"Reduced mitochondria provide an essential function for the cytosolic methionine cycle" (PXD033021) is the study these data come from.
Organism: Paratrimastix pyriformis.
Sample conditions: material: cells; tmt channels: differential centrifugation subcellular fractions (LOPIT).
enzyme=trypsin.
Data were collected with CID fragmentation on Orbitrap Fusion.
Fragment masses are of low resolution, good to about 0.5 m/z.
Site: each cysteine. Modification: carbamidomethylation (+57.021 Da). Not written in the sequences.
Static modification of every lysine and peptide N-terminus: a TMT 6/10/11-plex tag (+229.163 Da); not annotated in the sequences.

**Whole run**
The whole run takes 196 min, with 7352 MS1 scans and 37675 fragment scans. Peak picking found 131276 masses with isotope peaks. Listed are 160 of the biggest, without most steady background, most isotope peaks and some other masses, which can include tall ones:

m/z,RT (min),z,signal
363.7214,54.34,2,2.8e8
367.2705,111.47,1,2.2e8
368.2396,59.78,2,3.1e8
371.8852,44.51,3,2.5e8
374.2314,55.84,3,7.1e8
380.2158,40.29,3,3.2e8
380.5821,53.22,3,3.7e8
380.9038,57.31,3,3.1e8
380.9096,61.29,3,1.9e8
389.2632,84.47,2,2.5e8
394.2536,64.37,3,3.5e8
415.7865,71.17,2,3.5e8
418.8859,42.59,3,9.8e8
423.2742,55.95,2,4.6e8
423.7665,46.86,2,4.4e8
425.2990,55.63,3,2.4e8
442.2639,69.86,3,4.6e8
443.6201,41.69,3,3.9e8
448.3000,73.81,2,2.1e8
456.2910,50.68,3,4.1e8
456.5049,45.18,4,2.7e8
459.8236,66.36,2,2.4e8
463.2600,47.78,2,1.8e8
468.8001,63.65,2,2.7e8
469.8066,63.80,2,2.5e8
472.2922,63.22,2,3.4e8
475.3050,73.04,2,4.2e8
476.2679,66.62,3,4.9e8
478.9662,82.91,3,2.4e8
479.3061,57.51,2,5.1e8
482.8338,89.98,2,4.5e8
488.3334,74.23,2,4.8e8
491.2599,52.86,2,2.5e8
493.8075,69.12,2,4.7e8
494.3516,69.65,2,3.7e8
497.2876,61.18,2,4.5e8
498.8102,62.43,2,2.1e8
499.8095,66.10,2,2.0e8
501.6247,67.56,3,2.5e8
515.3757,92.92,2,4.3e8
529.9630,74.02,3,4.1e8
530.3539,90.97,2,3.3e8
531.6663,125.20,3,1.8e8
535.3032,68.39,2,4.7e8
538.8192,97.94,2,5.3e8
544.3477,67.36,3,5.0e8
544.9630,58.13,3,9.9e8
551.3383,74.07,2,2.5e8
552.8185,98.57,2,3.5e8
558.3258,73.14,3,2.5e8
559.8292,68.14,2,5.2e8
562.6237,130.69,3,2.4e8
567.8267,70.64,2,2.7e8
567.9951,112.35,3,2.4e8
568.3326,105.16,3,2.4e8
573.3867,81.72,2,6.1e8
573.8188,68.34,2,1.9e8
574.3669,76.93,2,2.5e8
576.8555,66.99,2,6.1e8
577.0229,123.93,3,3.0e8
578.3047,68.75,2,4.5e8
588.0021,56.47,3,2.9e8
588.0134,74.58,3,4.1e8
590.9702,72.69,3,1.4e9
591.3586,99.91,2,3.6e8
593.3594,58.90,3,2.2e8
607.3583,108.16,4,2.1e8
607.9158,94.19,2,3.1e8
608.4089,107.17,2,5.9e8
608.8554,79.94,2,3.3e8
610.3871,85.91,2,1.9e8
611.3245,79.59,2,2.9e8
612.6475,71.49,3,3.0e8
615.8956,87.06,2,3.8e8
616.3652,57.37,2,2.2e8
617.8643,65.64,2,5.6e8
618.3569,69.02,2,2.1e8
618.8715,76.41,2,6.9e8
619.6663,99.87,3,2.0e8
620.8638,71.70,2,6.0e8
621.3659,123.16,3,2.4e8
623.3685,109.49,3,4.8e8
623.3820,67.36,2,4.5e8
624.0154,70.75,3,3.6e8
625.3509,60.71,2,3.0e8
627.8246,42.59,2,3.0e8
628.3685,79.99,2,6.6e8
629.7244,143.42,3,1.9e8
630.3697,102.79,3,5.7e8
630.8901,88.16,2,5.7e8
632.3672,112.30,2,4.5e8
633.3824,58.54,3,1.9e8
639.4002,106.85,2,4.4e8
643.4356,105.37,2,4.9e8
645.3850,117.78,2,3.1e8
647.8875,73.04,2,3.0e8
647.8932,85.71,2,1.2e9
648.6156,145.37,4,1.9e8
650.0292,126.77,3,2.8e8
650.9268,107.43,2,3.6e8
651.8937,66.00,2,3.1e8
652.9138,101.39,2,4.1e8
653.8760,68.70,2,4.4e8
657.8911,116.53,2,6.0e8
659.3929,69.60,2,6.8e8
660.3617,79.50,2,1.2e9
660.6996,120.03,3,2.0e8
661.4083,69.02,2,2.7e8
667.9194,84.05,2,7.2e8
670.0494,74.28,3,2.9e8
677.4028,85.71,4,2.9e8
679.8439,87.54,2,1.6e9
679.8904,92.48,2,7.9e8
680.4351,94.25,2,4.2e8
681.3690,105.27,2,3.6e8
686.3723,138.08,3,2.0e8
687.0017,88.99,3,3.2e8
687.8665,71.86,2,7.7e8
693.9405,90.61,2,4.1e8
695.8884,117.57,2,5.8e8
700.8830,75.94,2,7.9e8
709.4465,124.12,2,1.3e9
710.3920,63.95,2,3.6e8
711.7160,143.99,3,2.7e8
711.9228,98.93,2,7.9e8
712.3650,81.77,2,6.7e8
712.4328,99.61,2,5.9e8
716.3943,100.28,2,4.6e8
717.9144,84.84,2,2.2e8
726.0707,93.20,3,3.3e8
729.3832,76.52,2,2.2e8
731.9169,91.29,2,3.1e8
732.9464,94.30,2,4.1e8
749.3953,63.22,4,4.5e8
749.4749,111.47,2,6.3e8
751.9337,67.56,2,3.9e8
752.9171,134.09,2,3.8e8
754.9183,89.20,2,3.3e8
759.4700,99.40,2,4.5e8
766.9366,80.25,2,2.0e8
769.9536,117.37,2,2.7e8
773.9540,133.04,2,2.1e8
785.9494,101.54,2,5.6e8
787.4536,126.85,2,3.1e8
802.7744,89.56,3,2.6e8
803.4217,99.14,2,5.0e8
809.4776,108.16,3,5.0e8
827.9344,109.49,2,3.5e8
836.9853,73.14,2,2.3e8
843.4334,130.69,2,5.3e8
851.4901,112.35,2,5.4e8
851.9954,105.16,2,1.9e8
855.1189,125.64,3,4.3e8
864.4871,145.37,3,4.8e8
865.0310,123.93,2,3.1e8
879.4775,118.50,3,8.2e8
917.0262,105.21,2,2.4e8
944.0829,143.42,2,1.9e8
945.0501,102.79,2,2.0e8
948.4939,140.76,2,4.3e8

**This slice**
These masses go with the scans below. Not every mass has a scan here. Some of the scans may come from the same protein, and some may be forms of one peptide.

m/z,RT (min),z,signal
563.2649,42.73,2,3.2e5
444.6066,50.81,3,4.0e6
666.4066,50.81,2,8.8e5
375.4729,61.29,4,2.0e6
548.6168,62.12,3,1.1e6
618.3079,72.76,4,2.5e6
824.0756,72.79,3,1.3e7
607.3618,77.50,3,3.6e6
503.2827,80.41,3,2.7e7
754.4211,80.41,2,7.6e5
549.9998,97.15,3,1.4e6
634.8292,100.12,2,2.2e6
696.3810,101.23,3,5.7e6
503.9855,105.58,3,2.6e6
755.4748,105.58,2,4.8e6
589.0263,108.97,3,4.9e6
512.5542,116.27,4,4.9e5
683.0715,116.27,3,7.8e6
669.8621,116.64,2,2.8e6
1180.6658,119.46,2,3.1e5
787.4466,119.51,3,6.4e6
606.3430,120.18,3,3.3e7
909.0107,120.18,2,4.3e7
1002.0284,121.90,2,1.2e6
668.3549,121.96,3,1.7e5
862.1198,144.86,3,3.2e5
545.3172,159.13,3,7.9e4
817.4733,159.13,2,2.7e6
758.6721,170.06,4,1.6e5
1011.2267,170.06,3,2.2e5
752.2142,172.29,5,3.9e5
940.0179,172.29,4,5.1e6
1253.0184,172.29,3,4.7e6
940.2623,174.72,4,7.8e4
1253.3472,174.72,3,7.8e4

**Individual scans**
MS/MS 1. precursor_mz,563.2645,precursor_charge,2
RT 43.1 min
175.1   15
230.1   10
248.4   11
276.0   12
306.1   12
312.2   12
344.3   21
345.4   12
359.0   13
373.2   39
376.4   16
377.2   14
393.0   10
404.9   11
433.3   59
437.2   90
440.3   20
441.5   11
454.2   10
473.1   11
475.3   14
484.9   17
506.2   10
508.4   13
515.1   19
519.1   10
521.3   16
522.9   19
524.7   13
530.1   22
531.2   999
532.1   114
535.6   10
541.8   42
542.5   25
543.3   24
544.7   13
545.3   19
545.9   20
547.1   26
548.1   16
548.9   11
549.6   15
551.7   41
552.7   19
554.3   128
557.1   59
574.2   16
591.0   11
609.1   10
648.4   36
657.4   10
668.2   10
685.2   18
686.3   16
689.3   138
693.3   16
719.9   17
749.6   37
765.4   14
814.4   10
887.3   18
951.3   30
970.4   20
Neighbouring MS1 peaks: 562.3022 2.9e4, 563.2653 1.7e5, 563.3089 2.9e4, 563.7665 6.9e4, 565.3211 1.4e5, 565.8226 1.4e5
Possible sequences: unknown

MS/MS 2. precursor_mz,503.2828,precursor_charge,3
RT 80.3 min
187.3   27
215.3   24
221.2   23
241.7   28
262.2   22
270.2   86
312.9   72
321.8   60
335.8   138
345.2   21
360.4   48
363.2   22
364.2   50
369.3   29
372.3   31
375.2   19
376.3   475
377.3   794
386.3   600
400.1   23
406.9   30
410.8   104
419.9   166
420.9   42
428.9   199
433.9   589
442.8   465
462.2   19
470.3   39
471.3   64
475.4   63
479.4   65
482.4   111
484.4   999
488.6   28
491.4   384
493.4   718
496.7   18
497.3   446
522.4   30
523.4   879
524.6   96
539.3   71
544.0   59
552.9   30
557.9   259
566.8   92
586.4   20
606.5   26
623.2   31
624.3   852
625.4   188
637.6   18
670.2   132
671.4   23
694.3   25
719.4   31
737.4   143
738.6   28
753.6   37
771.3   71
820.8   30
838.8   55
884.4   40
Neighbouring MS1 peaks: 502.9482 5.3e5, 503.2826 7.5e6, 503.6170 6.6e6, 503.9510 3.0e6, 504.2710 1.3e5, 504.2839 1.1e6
Possible sequences:
1. DHGMTLTFK | high, 99%
Labelled peaks:
- b3++, 270.2
- b4++, 335.8
- b1, 345.2
- y4++, 369.3
- y1, 376.3
- b5-H2O++, 377.3
- b5++, 386.3
- y5-H2O++, 410.8
- y5++, 419.9
- b6-H2O++, 433.9
- b6++, 442.8
- b2, 482.4
- b7-H2O++, 484.4
- b7++, 493.4
- parent-H2O+++, 497.3
- y2, 523.4
- y2 13C, 524.6
- b3, 539.3
- b8-H2O++, 557.9
- b8++, 566.8
- y3, 624.3
- y3 13C, 625.4
- b4, 670.2
- b4 13C, 671.4
- y4, 737.4
- y4 13C, 738.6
- b5, 771.3
- b6, 884.4

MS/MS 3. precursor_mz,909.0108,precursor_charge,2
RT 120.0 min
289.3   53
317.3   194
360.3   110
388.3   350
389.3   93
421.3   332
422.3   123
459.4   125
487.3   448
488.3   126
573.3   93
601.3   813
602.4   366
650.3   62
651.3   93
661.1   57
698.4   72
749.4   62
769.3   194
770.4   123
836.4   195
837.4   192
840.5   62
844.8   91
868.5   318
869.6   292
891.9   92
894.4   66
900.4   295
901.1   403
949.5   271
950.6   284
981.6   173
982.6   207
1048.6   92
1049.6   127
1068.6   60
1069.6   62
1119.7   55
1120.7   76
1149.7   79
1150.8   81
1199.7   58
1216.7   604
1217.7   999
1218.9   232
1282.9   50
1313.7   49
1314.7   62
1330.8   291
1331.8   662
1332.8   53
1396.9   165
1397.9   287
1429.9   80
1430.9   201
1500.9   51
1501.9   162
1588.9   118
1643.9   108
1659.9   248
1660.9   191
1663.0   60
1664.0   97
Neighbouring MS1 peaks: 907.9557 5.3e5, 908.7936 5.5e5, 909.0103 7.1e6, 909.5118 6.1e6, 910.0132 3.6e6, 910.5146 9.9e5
Possible sequences:
1. SAVNPAVLSVNDFVR | high, 99%
Labelled peaks:
- a1, 289.3
- b1, 317.3
- a2, 360.3
- b2, 388.3
- b2 13C, 389.3
- y3, 421.3
- y3 13C, 422.3
- a3, 459.4
- b3, 487.3
- b3 13C, 488.3
- a4, 573.3
- b4, 601.3
- b4 13C, 602.4
- y5, 650.3
- b5, 698.4
- y6, 749.4
- b6, 769.3
- b6 13C, 770.4
- y7, 836.4
- a7, 840.5
- b7, 868.5
- y8, 949.5
- b8, 981.6
- y9, 1048.6
- b9, 1068.6
- y10, 1119.7
- b10-H2O, 1149.7
- y11-NH3, 1199.7
- y11, 1216.7
- y12-NH3, 1313.7
- y12, 1330.8
- b12, 1396.9
- y13, 1429.9
- y14, 1500.9

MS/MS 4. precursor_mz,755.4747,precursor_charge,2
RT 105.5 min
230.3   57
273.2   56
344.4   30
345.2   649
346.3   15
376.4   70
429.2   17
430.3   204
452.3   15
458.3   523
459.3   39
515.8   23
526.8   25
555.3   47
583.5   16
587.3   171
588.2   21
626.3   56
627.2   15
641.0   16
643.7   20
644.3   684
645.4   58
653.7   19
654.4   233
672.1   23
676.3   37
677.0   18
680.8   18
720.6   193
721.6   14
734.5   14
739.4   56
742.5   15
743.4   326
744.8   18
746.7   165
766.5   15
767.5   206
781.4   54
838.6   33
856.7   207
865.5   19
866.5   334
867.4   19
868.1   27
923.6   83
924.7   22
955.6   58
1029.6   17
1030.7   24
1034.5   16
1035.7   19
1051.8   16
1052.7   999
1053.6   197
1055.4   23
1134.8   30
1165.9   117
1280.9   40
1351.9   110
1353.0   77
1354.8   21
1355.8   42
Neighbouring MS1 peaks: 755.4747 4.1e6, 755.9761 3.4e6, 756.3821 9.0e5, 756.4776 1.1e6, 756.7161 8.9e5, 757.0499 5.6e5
Possible sequences:
1. DIPVIVGPNK | high, 99%
Labelled peaks:
- b1, 345.2
- y1, 376.4
- a2, 430.3
- b2, 458.3
- b2 13C, 459.3
- y8++, 526.8
- b3, 555.3
- y3, 587.3
- y3 13C, 588.2
- y4, 644.3
- y4 13C, 645.4
- b4, 654.4
- y5, 743.4
- parent-H2O++, 746.7
- b5, 767.5
- y6, 856.7
- b6, 866.5
- b6 13C, 867.4
- b7, 923.6
- b7 13C, 924.7
- y7, 955.6
- y8, 1052.7
- y8 13C, 1053.6
- b9, 1134.8

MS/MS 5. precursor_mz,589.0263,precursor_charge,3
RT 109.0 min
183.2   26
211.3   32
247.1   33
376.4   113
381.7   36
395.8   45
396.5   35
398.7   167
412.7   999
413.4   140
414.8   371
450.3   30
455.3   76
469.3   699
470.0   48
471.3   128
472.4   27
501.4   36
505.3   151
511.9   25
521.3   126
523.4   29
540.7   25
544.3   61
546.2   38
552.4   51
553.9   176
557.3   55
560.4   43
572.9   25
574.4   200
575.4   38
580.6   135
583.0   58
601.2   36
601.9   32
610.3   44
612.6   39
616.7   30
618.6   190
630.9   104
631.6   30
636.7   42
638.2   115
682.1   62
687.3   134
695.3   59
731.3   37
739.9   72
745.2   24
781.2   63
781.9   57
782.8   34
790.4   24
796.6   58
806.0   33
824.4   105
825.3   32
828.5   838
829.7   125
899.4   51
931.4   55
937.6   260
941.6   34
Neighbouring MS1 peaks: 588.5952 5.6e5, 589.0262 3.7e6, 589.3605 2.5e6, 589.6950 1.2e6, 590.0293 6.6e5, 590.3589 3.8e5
Possible sequences:
1. DLTGAHLPLLEK | fairly high, 95%
Labelled peaks:
- y1, 376.4
- b6++, 412.7
- y5++, 414.8
- b7++, 469.3
- y6++, 471.3
- y2, 505.3
- b9++, 574.4
- y3, 618.6
- b10++, 630.9
- b5, 687.3
- b6, 824.4
- b6 13C, 825.3
- y5, 828.5
- y5 13C, 829.7
- b7, 937.6
- y6, 941.6

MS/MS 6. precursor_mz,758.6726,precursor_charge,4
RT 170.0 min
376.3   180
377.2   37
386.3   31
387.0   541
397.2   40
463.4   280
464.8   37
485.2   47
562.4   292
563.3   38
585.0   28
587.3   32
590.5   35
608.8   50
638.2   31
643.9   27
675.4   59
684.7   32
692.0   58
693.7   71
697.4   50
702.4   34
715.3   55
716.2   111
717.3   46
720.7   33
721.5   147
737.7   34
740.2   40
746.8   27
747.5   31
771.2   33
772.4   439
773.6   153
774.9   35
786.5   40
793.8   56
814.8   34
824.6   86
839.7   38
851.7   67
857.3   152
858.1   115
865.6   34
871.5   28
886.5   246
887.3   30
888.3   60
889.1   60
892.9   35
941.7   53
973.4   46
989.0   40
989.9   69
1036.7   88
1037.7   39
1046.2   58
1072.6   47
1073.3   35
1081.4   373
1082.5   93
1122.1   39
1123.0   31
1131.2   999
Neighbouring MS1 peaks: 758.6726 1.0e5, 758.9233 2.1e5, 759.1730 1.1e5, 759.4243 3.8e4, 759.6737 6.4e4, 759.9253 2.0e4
Possible sequences:
1. LLMEPCLESTCLVNSLAVPIVSK | high, 99%
Labelled peaks:
- y1, 376.3
- y1 13C, 377.2
- y5++, 387.0
- y2, 463.4
- y3, 562.4
- y3 13C, 563.3
- b3, 587.3
- y4, 675.4
- b4, 716.2
- b4 13C, 717.3
- y5, 772.4
- y5 13C, 773.6
- y14++, 865.6
- y6, 871.5
- b16-H2O++, 1036.7
- b17++, 1081.4

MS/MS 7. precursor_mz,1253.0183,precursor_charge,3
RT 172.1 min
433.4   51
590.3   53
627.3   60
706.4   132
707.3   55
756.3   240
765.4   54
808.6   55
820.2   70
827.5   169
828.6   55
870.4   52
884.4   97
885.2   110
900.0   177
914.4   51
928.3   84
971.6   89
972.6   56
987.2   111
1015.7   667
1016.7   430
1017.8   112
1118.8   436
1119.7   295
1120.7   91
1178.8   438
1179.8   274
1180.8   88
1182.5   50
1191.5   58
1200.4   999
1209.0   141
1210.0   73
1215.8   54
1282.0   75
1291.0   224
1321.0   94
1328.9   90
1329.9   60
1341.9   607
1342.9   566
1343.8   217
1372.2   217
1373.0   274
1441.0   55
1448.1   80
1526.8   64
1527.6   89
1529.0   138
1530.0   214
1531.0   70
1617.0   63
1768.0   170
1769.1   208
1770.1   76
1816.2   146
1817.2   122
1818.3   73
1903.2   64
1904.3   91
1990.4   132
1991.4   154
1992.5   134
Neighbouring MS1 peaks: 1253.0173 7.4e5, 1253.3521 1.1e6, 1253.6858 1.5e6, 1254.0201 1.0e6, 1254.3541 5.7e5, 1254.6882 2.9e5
Possible sequences:
1. IGQVSISGFPLTVSSLSSPETVYYPVLSADGK | high, 99%
Labelled peaks:
- y2, 433.4
- y5, 706.4
- y5 13C, 707.3
- b14++, 808.6
- b6, 827.5
- b6 13C, 828.6
- y15++, 928.3
- b8 or y16++, 971.6
- y8, 1015.7
- y8 13C, 1016.7
- b9, 1118.8
- b9 13C, 1119.7
- y9, 1178.8
- y9 13C, 1179.8
- b22++, 1209.0
- b10, 1215.8
- b11, 1328.9
- b11 13C, 1329.9
- y10, 1341.9
- y10 13C, 1342.9
- b24++, 1372.2
- y11, 1441.0
- b13, 1529.0
- y14, 1768.0
- y14 13C, 1769.1
- b16, 1816.2
- b16 13C, 1817.2
- b17, 1903.2
- b17 13C, 1904.3

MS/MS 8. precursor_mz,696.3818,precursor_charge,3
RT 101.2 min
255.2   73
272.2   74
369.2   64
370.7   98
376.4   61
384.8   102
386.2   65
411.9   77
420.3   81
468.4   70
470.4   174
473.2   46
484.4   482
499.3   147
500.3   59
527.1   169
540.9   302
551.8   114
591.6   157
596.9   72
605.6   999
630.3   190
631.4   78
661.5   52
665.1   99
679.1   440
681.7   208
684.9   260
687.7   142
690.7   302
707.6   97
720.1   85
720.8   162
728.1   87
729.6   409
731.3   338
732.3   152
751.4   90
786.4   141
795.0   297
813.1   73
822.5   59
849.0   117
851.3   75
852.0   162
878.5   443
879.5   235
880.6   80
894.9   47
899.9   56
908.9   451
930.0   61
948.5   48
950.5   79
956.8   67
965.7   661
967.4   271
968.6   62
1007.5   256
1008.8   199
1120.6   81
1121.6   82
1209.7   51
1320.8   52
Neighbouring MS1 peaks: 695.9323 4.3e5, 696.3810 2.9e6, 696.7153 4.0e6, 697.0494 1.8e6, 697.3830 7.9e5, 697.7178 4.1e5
Possible sequences:
1. VRPGEAQLEFTMLNPR | high, 99%
Labelled peaks:
- y2-NH3, 255.2
- y2, 272.2
- y3-NH3, 369.2
- b5++, 384.8
- y3, 386.2
- b6++, 420.3
- b2-NH3, 468.4
- b7++, 484.4
- y4, 499.3
- y4 13C, 500.3
- b8++, 540.9
- y9-H2O++, 551.8
- b9++, 605.6
- y5, 630.3
- y5 13C, 631.4
- b10++, 679.1
- parent-H2O+++, 690.7
- b11-NH3++ or b11-H2O++, 720.8
- b11++, 729.6
- y6, 731.3
- y6 13C, 732.3
- b5-NH3, 751.4
- b12++, 795.0
- b6-NH3, 822.5
- b13++, 851.3
- y7, 878.5
- y7 13C, 879.5
- b14++, 908.9
- b7-NH3, 950.5
- y8, 1007.5
- y9, 1120.6
- b9, 1209.7

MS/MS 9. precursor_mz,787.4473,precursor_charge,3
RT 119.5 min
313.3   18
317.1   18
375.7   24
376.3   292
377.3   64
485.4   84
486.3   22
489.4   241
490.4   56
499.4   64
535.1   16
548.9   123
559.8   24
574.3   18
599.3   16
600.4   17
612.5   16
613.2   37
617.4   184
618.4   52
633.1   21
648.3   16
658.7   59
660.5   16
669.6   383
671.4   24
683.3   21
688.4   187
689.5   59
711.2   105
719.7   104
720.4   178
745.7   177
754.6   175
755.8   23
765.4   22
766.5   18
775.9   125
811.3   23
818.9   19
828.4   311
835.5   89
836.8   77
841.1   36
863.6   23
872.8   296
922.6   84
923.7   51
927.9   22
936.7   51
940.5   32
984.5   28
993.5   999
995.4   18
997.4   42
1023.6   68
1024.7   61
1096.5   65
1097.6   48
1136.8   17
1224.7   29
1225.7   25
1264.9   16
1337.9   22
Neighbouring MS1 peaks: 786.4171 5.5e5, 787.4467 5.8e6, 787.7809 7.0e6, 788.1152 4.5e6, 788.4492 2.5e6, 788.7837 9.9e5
Possible sequences:
1. SPAPTQEGVQLTSFAQLK | high, 99%
Labelled peaks:
- y1, 376.3
- y1 13C, 377.3
- b3, 485.4
- b3 13C, 486.3
- y2, 489.4
- y2 13C, 490.4
- b9++, 548.9
- y3, 617.4
- y3 13C, 618.4
- y9++, 633.1
- b11++, 669.6
- y4-NH3, 671.4
- b5, 683.3
- y4, 688.4
- y4 13C, 689.5
- y11++ or b12-H2O++, 711.2
- b12++, 719.7
- b13-H2O++, 754.6
- y12++, 775.9
- b6, 811.3
- b14-H2O++, 828.4
- y5, 835.5
- b15-H2O++, 863.6
- b15++, 872.8
- y6, 922.6
- y6 13C, 923.7
- b7, 940.5
- b17++, 993.5
- b8, 997.4
- y7, 1023.6
- b9, 1096.5
- b9 13C, 1097.6
- b10, 1224.7
- b10 13C, 1225.7

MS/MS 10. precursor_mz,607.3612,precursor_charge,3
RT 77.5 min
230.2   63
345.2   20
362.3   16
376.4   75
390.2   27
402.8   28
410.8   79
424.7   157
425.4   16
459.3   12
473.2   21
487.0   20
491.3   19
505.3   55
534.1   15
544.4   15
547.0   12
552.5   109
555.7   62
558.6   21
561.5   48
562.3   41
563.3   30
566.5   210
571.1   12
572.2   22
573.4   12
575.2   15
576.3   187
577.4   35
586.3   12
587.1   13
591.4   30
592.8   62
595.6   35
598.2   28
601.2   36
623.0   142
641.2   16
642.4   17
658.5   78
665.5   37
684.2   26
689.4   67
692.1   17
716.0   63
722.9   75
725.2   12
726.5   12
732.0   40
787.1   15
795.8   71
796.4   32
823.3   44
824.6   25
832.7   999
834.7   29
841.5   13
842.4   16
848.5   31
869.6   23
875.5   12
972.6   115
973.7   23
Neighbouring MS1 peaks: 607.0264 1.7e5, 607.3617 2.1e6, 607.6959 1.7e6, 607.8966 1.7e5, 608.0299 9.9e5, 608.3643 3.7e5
Possible sequences:
1. CTKPWIAEK | high, 99%
Labelled peaks:
- y1, 376.4
- b1, 390.2
- b3++, 424.7
- y6++, 487.0
- y2, 505.3
- b5++, 566.5
- y3, 576.3
- y3 13C, 577.4
- b6++, 623.0
- b7++, 658.5
- y7++, 665.5
- y4, 689.4
- y8++, 716.0
- b8++, 722.9
- b3, 848.5
- y6, 972.6
- y6 13C, 973.7

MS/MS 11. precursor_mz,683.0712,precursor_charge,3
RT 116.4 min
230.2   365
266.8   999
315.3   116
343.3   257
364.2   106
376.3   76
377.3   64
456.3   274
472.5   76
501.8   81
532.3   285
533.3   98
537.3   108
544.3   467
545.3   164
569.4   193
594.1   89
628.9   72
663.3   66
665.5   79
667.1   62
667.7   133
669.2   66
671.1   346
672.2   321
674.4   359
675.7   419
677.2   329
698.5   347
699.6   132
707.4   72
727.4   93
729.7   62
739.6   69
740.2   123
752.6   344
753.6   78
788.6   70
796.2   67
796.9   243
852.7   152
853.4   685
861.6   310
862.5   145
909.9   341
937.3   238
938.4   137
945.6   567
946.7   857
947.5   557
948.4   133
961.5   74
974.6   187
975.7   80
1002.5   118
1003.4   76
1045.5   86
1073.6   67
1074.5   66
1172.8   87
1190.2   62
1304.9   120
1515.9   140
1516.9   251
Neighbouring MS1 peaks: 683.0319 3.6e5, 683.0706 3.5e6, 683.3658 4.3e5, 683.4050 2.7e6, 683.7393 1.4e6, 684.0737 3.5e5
Possible sequences:
1. ILIEYLASGNPDKR | high, 99%
Labelled peaks:
- y2++, 266.8
- a1, 315.3
- b1, 343.3
- b2, 456.3
- y7++, 501.8
- y2, 532.3
- y2 13C, 533.3
- y8++, 537.3
- b3, 569.4
- y9++, 594.1
- y10++, 675.7
- parent-H2O+++, 677.2
- b4, 698.5
- b4 13C, 699.6
- y4-NH3, 727.4
- y11++, 740.2
- y12++, 796.9
- y13++, 853.4
- b5, 861.6
- b5 13C, 862.5
- b13++, 937.3
- b6, 974.6
- b6 13C, 975.7
- y7, 1002.5
- y7 13C, 1003.4
- b7, 1045.5
- y8, 1073.6
- b12, 1515.9

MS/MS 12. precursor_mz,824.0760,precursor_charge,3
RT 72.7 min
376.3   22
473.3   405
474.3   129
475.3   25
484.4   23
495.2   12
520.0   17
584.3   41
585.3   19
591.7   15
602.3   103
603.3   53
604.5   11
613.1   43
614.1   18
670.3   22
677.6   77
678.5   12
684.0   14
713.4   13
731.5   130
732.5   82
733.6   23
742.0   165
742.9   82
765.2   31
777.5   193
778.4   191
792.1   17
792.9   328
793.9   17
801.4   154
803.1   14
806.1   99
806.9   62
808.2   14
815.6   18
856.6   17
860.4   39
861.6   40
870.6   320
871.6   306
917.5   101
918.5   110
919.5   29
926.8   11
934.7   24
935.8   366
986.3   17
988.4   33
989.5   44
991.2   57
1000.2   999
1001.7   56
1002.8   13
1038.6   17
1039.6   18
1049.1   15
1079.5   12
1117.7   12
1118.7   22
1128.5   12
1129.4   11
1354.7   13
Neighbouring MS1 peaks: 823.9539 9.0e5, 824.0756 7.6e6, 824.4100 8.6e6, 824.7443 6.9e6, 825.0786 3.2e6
Possible sequences:
1. HFGVAEPAGEEEAGEEEPK | high, 99%
Labelled peaks:
- y1, 376.3
- y2, 473.3
- y2 13C, 474.3
- b7++, 484.4
- y3-H2O, 584.3
- y3-H2O 13C, 585.3
- y3, 602.3
- y3 13C, 603.3
- b4, 670.3
- b11++, 677.6
- y4, 731.5
- b12++, 742.0
- b13++, 777.5
- b14++, 806.1
- y5, 860.4
- b15-H2O++, 861.6
- b15++, 870.6
- y6, 917.5
- y7, 988.4

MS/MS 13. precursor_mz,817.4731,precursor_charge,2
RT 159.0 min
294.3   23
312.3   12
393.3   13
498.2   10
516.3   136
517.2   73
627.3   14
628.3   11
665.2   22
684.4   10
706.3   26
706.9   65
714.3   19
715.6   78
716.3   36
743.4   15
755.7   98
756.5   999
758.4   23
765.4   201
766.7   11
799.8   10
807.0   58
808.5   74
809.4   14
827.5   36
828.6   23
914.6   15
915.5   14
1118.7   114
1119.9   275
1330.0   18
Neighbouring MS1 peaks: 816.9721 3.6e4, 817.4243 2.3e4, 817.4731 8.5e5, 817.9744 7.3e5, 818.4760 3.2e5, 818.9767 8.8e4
Possible sequences:
1. IGQVSISGFPLTVS | fairly high, 90%
Labelled peaks:
- y5, 516.3
- b4, 627.3
- parent-H2O++, 808.5
- b6, 827.5
- b6 13C, 828.6
- b7, 914.6
- b9, 1118.7

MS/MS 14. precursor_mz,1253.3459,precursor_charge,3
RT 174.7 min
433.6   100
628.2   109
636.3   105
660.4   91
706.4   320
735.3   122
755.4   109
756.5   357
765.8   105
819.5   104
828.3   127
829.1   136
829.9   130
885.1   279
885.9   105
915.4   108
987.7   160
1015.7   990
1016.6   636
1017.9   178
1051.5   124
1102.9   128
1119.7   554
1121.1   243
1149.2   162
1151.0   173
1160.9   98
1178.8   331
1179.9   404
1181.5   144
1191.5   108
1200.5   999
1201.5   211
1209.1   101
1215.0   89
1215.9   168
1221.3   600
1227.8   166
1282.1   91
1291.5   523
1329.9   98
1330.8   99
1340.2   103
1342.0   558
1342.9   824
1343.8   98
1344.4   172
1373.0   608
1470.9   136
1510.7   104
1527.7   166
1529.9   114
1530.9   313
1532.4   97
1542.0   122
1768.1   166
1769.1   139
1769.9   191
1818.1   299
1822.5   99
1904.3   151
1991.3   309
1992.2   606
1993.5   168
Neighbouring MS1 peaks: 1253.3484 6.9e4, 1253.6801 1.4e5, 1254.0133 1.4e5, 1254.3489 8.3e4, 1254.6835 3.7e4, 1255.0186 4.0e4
Against scan 7, this peptide measures about 0.98 Da heavier. The peaks in common include scan 7's b22++, y2, y5, y8, y9, y10 and y14.
Possible sequences:
1. IGQ(deam)VSISGFPLTVSSLSSPETVYYPVLSADGK | fairly high, 85%
Labelled peaks:
- y2, 433.6
- y5, 706.4
- y6, 819.5
- y8, 1015.7
- y8 13C, 1016.6
- b9, 1119.7
- b21-H2O++, 1151.0
- y9, 1178.8
- b22-H2O++, 1200.5
- b22++, 1209.1
- b11, 1329.9
- b11 13C, 1330.8
- y10, 1342.0
- b13, 1529.9
- y12, 1542.0
- y14, 1768.1
- y14 13C, 1769.1
- b17, 1904.3
- b18, 1991.3

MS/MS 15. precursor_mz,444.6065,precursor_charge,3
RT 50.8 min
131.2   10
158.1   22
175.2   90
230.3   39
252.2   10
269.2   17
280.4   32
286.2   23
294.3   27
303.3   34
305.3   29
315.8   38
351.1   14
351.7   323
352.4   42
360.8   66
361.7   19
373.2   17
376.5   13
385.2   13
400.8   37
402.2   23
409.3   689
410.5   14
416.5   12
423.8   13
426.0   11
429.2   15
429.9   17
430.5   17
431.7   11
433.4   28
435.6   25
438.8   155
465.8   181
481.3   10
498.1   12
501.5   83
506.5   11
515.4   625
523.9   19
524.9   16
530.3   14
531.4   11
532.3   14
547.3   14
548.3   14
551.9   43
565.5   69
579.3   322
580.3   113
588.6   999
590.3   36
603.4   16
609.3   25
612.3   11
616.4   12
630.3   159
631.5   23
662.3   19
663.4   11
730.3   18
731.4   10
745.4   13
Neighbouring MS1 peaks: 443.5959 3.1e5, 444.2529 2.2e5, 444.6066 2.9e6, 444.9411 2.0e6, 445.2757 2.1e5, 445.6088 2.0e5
Possible sequences:
1. KDDLVQR | high, 99%
Labelled peaks:
- y1-NH3, 158.1
- y1, 175.2
- y2-NH3, 286.2
- b1++, 294.3
- y2, 303.3
- y5++, 315.8
- b2++, 351.7
- y3, 402.2
- b3++, 409.3
- parent-H2O+++, 438.8
- b4++, 465.8
- y4 or b5++, 515.4
- b6++, 579.3
- y5, 630.3
- y5 13C, 631.5

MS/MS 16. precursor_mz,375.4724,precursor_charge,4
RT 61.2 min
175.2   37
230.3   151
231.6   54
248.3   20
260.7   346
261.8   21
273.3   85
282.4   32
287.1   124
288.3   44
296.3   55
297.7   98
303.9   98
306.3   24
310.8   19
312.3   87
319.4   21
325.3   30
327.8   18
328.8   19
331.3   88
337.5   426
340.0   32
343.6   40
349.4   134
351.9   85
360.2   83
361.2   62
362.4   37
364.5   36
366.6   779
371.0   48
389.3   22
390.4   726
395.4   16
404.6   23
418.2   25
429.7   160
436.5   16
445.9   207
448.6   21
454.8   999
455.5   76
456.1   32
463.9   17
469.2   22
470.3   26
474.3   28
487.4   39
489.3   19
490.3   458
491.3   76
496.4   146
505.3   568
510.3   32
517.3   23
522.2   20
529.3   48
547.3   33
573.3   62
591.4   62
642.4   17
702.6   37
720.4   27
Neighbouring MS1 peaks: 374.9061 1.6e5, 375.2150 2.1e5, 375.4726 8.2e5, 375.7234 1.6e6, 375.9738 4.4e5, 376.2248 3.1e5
Possible sequences:
1. FLTETRPHLR | fairly high, 85%
Labelled peaks:
- y1, 175.2
- y6+++, 260.7
- y7+++, 303.9
- y8+++, 337.5
- a1, 349.4
- y6++, 390.4
- y7-H2O++, 445.9
- y7++, 454.8
- b2, 490.3
- b2 13C, 491.3
- y8-H2O++, 496.4
- y8++, 505.3
- y4, 522.2
- b3-H2O, 573.3
- b3, 591.4
- b4, 720.4

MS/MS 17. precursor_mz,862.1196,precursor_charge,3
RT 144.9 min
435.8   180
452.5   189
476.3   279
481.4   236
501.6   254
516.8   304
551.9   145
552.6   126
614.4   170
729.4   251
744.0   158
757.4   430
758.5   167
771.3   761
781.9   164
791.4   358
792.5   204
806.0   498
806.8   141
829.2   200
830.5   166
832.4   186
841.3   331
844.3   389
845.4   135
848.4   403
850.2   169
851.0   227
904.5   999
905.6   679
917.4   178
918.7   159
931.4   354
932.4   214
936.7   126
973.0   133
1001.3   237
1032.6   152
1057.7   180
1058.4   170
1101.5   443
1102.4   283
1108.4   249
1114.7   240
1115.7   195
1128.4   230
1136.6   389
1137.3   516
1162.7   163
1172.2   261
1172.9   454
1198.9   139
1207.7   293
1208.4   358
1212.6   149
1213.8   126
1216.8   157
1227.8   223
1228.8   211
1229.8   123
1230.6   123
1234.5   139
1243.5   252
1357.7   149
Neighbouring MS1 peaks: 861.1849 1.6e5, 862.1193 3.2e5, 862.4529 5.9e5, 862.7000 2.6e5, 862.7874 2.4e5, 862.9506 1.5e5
Possible sequences:
1. VVMTMLPLLQQGLSDTNDHSR | high, 99%
Labelled peaks:
- y6, 729.4
- b12++, 771.3
- b5, 791.4
- y15++, 841.3
- y7, 844.3
- y7 13C, 845.4
- b6, 904.5
- b6 13C, 905.6
- y8, 931.4
- y8 13C, 932.4
- y10, 1101.5
- y10 13C, 1102.4
- b8, 1114.7
- b8 13C, 1115.7
- b9, 1227.8
- b9 13C, 1228.8
- y12, 1357.7

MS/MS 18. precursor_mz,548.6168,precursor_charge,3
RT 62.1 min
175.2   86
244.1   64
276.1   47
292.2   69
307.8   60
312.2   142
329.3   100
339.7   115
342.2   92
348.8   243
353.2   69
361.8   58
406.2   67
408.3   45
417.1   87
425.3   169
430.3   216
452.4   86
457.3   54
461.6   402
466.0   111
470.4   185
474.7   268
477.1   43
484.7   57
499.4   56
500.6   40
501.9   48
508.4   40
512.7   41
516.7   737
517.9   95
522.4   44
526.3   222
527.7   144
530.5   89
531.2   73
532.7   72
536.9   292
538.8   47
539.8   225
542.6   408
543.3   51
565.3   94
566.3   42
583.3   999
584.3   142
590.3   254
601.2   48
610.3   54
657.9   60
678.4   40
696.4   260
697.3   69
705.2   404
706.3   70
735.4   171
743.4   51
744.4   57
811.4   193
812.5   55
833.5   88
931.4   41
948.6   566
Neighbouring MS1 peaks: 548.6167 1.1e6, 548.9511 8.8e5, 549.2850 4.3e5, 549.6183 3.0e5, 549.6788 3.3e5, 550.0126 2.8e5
Possible sequences:
1. VTCDQDLGTLHR | high, 99%
Labelled peaks:
- y1, 175.2
- y5++, 292.2
- y2, 312.2
- b1, 329.3
- y6-H2O++, 339.7
- y6++, 348.8
- y7++, 406.2
- y3, 425.3
- b2, 430.3
- y8++, 470.4
- b6++, 474.7
- y4, 526.3
- y9++, 527.7
- parent-H2O+++, 542.6
- y5-H2O, 565.3
- y5, 583.3
- y5 13C, 584.3
- b3, 590.3
- b9-H2O++, 601.2
- b9++, 610.3
- y6-H2O, 678.4
- y6, 696.4
- y6 13C, 697.3
- b4, 705.2
- b4 13C, 706.3
- b11++, 735.4
- y7, 811.4
- y7 13C, 812.5
- b5, 833.5
- b6-NH3, 931.4
- b6, 948.6

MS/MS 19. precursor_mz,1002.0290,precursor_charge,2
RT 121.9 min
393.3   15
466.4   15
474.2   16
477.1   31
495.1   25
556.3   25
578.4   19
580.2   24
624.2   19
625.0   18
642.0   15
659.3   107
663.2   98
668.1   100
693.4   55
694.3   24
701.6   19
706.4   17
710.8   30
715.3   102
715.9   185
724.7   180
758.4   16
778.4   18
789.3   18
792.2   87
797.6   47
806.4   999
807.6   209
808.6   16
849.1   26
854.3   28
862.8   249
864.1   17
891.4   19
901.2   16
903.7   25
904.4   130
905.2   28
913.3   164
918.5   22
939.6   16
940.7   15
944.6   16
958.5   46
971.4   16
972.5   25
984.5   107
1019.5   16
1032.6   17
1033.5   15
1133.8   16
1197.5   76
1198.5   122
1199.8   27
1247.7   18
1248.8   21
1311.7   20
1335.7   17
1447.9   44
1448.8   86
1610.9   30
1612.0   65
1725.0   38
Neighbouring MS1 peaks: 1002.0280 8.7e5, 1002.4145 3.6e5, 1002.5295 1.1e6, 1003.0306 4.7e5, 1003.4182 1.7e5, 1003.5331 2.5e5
Possible sequences:
1. VHNLLPETNSLYITC | high, 99%
Labelled peaks:
- y4, 556.3
- b3, 580.2
- b10++, 668.1
- b4, 693.4
- b4 13C, 694.3
- b11++, 724.7
- b5, 806.4
- b13++, 862.8
- b6, 903.7
- b14++, 913.3
- b7, 1032.6
- y10, 1197.5
- b9, 1247.7
- b11, 1447.9
- b12, 1610.9

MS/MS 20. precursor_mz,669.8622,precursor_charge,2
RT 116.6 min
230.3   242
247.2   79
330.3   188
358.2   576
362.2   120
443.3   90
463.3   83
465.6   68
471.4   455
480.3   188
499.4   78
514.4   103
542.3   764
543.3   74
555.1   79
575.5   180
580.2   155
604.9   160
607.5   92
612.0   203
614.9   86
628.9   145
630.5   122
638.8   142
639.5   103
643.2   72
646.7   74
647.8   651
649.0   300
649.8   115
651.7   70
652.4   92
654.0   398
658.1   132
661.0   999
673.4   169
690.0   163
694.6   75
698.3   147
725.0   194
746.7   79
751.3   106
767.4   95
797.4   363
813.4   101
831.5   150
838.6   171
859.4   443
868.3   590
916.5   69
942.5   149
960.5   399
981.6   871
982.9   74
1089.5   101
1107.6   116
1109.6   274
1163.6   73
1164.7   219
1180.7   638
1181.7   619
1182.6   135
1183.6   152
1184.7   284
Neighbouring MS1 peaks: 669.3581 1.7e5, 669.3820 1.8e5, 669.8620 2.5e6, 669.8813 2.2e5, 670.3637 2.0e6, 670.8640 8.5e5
Possible sequences:
1. QLAMWTFGR | high, 99%
Labelled peaks:
- a1, 330.3
- b1, 358.2
- y3-NH3, 362.2
- a2, 443.3
- y4-NH3, 463.3
- b2, 471.4
- y4, 480.3
- a3, 514.4
- b3, 542.3
- b3 13C, 543.3
- parent-H2O++, 661.0
- b4, 673.4
- y6, 797.4
- b5, 859.4
- y7, 868.3
- b6-H2O, 942.5
- b6, 960.5
- y8, 981.6
- b7-H2O, 1089.5
- b7, 1107.6
- b8, 1164.7

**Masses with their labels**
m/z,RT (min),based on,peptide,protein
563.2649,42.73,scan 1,unassigned,-
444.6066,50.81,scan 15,KDDLVQR,X-ray repair cross-complementing protein 5 (A0ABQ8UV38)
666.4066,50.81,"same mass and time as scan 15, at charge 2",KDDLVQR,X-ray repair cross-complementing protein 5 (A0ABQ8UV38)
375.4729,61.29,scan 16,FLTETRPHLR,Stalled ribosome sensor GCN1-like HEAT repeats region domain-containing protein (A0ABQ8UUW6)
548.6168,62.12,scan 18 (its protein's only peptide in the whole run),VTCDQDLGTLHR,Tetratricopeptide repeat protein (A0ABQ8UJU3) (rests on one peptide)
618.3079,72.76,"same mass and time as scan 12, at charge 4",HFGVAEPAGEEEAGEEEPK,X-ray repair cross-complementing protein 5 (A0ABQ8UV38)
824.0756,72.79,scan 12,HFGVAEPAGEEEAGEEEPK,X-ray repair cross-complementing protein 5 (A0ABQ8UV38)
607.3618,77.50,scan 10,CTKPWIAEK,Scavenger mRNA decapping enzyme (A0ABQ8UPB1)
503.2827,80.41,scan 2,DHGMTLTFK,Dolichyl-diphosphooligosaccharide--protein glycosyltransferase 48 kDa subunit (A0ABQ8UM99)
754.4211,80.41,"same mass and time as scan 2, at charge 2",DHGMTLTFK,Dolichyl-diphosphooligosaccharide--protein glycosyltransferase 48 kDa subunit (A0ABQ8UM99)
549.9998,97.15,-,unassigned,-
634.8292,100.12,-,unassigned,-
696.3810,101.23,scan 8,VRPGEAQLEFTMLNPR,Dolichyl-diphosphooligosaccharide--protein glycosyltransferase 48 kDa subunit (A0ABQ8UM99)
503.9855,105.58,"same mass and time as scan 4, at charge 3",DIPVIVGPNK,Dolichyl-diphosphooligosaccharide--protein glycosyltransferase 48 kDa subunit (A0ABQ8UM99)
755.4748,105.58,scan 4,DIPVIVGPNK,Dolichyl-diphosphooligosaccharide--protein glycosyltransferase 48 kDa subunit (A0ABQ8UM99)
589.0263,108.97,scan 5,DLTGAHLPLLEK,Scavenger mRNA decapping enzyme (A0ABQ8UPB1)
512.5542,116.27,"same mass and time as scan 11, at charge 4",ILIEYLASGNPDKR,Stalled ribosome sensor GCN1-like HEAT repeats region domain-containing protein (A0ABQ8UUW6)
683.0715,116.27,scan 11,ILIEYLASGNPDKR,Stalled ribosome sensor GCN1-like HEAT repeats region domain-containing protein (A0ABQ8UUW6)
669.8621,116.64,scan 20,QLAMWTFGR,Dolichyl-diphosphooligosaccharide--protein glycosyltransferase 48 kDa subunit (A0ABQ8UM99)
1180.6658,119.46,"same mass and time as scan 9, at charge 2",SPAPTQEGVQLTSFAQLK,Scavenger mRNA decapping enzyme (A0ABQ8UPB1)
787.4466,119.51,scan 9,SPAPTQEGVQLTSFAQLK,Scavenger mRNA decapping enzyme (A0ABQ8UPB1)
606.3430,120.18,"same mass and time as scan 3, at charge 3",SAVNPAVLSVNDFVR,Dolichyl-diphosphooligosaccharide--protein glycosyltransferase 48 kDa subunit (A0ABQ8UM99)
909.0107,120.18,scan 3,SAVNPAVLSVNDFVR,Dolichyl-diphosphooligosaccharide--protein glycosyltransferase 48 kDa subunit (A0ABQ8UM99)
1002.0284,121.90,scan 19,VHNLLPETNSLYITC,Scavenger mRNA decapping enzyme (A0ABQ8UPB1)
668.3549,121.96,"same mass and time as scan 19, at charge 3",VHNLLPETNSLYITC,Scavenger mRNA decapping enzyme (A0ABQ8UPB1)
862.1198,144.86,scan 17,VVMTMLPLLQQGLSDTNDHSR,Stalled ribosome sensor GCN1-like HEAT repeats region domain-containing protein (A0ABQ8UUW6)
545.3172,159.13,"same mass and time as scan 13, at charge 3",IGQVSISGFPLTVS,Dolichyl-diphosphooligosaccharide--protein glycosyltransferase 48 kDa subunit (A0ABQ8UM99)
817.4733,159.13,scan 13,IGQVSISGFPLTVS,Dolichyl-diphosphooligosaccharide--protein glycosyltransferase 48 kDa subunit (A0ABQ8UM99)
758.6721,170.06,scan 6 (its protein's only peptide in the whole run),LLMEPCLESTCLVNSLAVPIVSK,Uncharacterized protein (A0ABQ8UTB8) (rests on one peptide)
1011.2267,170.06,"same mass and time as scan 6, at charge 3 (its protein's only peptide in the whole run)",LLMEPCLESTCLVNSLAVPIVSK,Uncharacterized protein (A0ABQ8UTB8) (rests on one peptide)
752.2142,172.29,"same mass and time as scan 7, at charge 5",IGQVSISGFPLTVSSLSSPETVYYPVLSADGK,Dolichyl-diphosphooligosaccharide--protein glycosyltransferase 48 kDa subunit (A0ABQ8UM99)
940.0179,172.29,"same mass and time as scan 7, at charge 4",IGQVSISGFPLTVSSLSSPETVYYPVLSADGK,Dolichyl-diphosphooligosaccharide--protein glycosyltransferase 48 kDa subunit (A0ABQ8UM99)
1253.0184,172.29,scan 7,IGQVSISGFPLTVSSLSSPETVYYPVLSADGK,Dolichyl-diphosphooligosaccharide--protein glycosyltransferase 48 kDa subunit (A0ABQ8UM99)
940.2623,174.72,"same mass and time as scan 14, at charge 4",IGQ(deam)VSISGFPLTVSSLSSPETVYYPVLSADGK,Dolichyl-diphosphooligosaccharide--protein glycosyltransferase 48 kDa subunit (A0ABQ8UM99)
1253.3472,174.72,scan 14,IGQ(deam)VSISGFPLTVSSLSSPETVYYPVLSADGK,Dolichyl-diphosphooligosaccharide--protein glycosyltransferase 48 kDa subunit (A0ABQ8UM99)

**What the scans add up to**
- Scans 2, 3, 4, 7, 8, 13, 14 and 20: 7 peptides of Dolichyl-diphosphooligosaccharide--protein glycosyltransferase 48 kDa subunit (PAPYR_4005, A0ABQ8UM99). These scans cover residues 55-63, 146-187, 227-235, 270-284 and 305-320 of its 415 residues.
- Scans 5, 9, 10 and 19: 4 peptides of Scavenger mRNA decapping enzyme (PAPYR_3683, A0ABQ8UPB1). These scans cover residues 15-32, 36-50, 149-157 and 222-233 of its 330 residues.
- Scans 11, 16 and 17: 3 peptides of Stalled ribosome sensor GCN1-like HEAT repeats region domain-containing protein (PAPYR_2126, A0ABQ8UUW6). These scans cover residues 236-249, 267-287 and 459-468 of its 1049 residues.
- Scans 12 and 15: 2 peptides of X-ray repair cross-complementing protein 5 (PAPYR_2269, A0ABQ8UV38). These scans cover residues 658-664 and 668-686 of its 721 residues.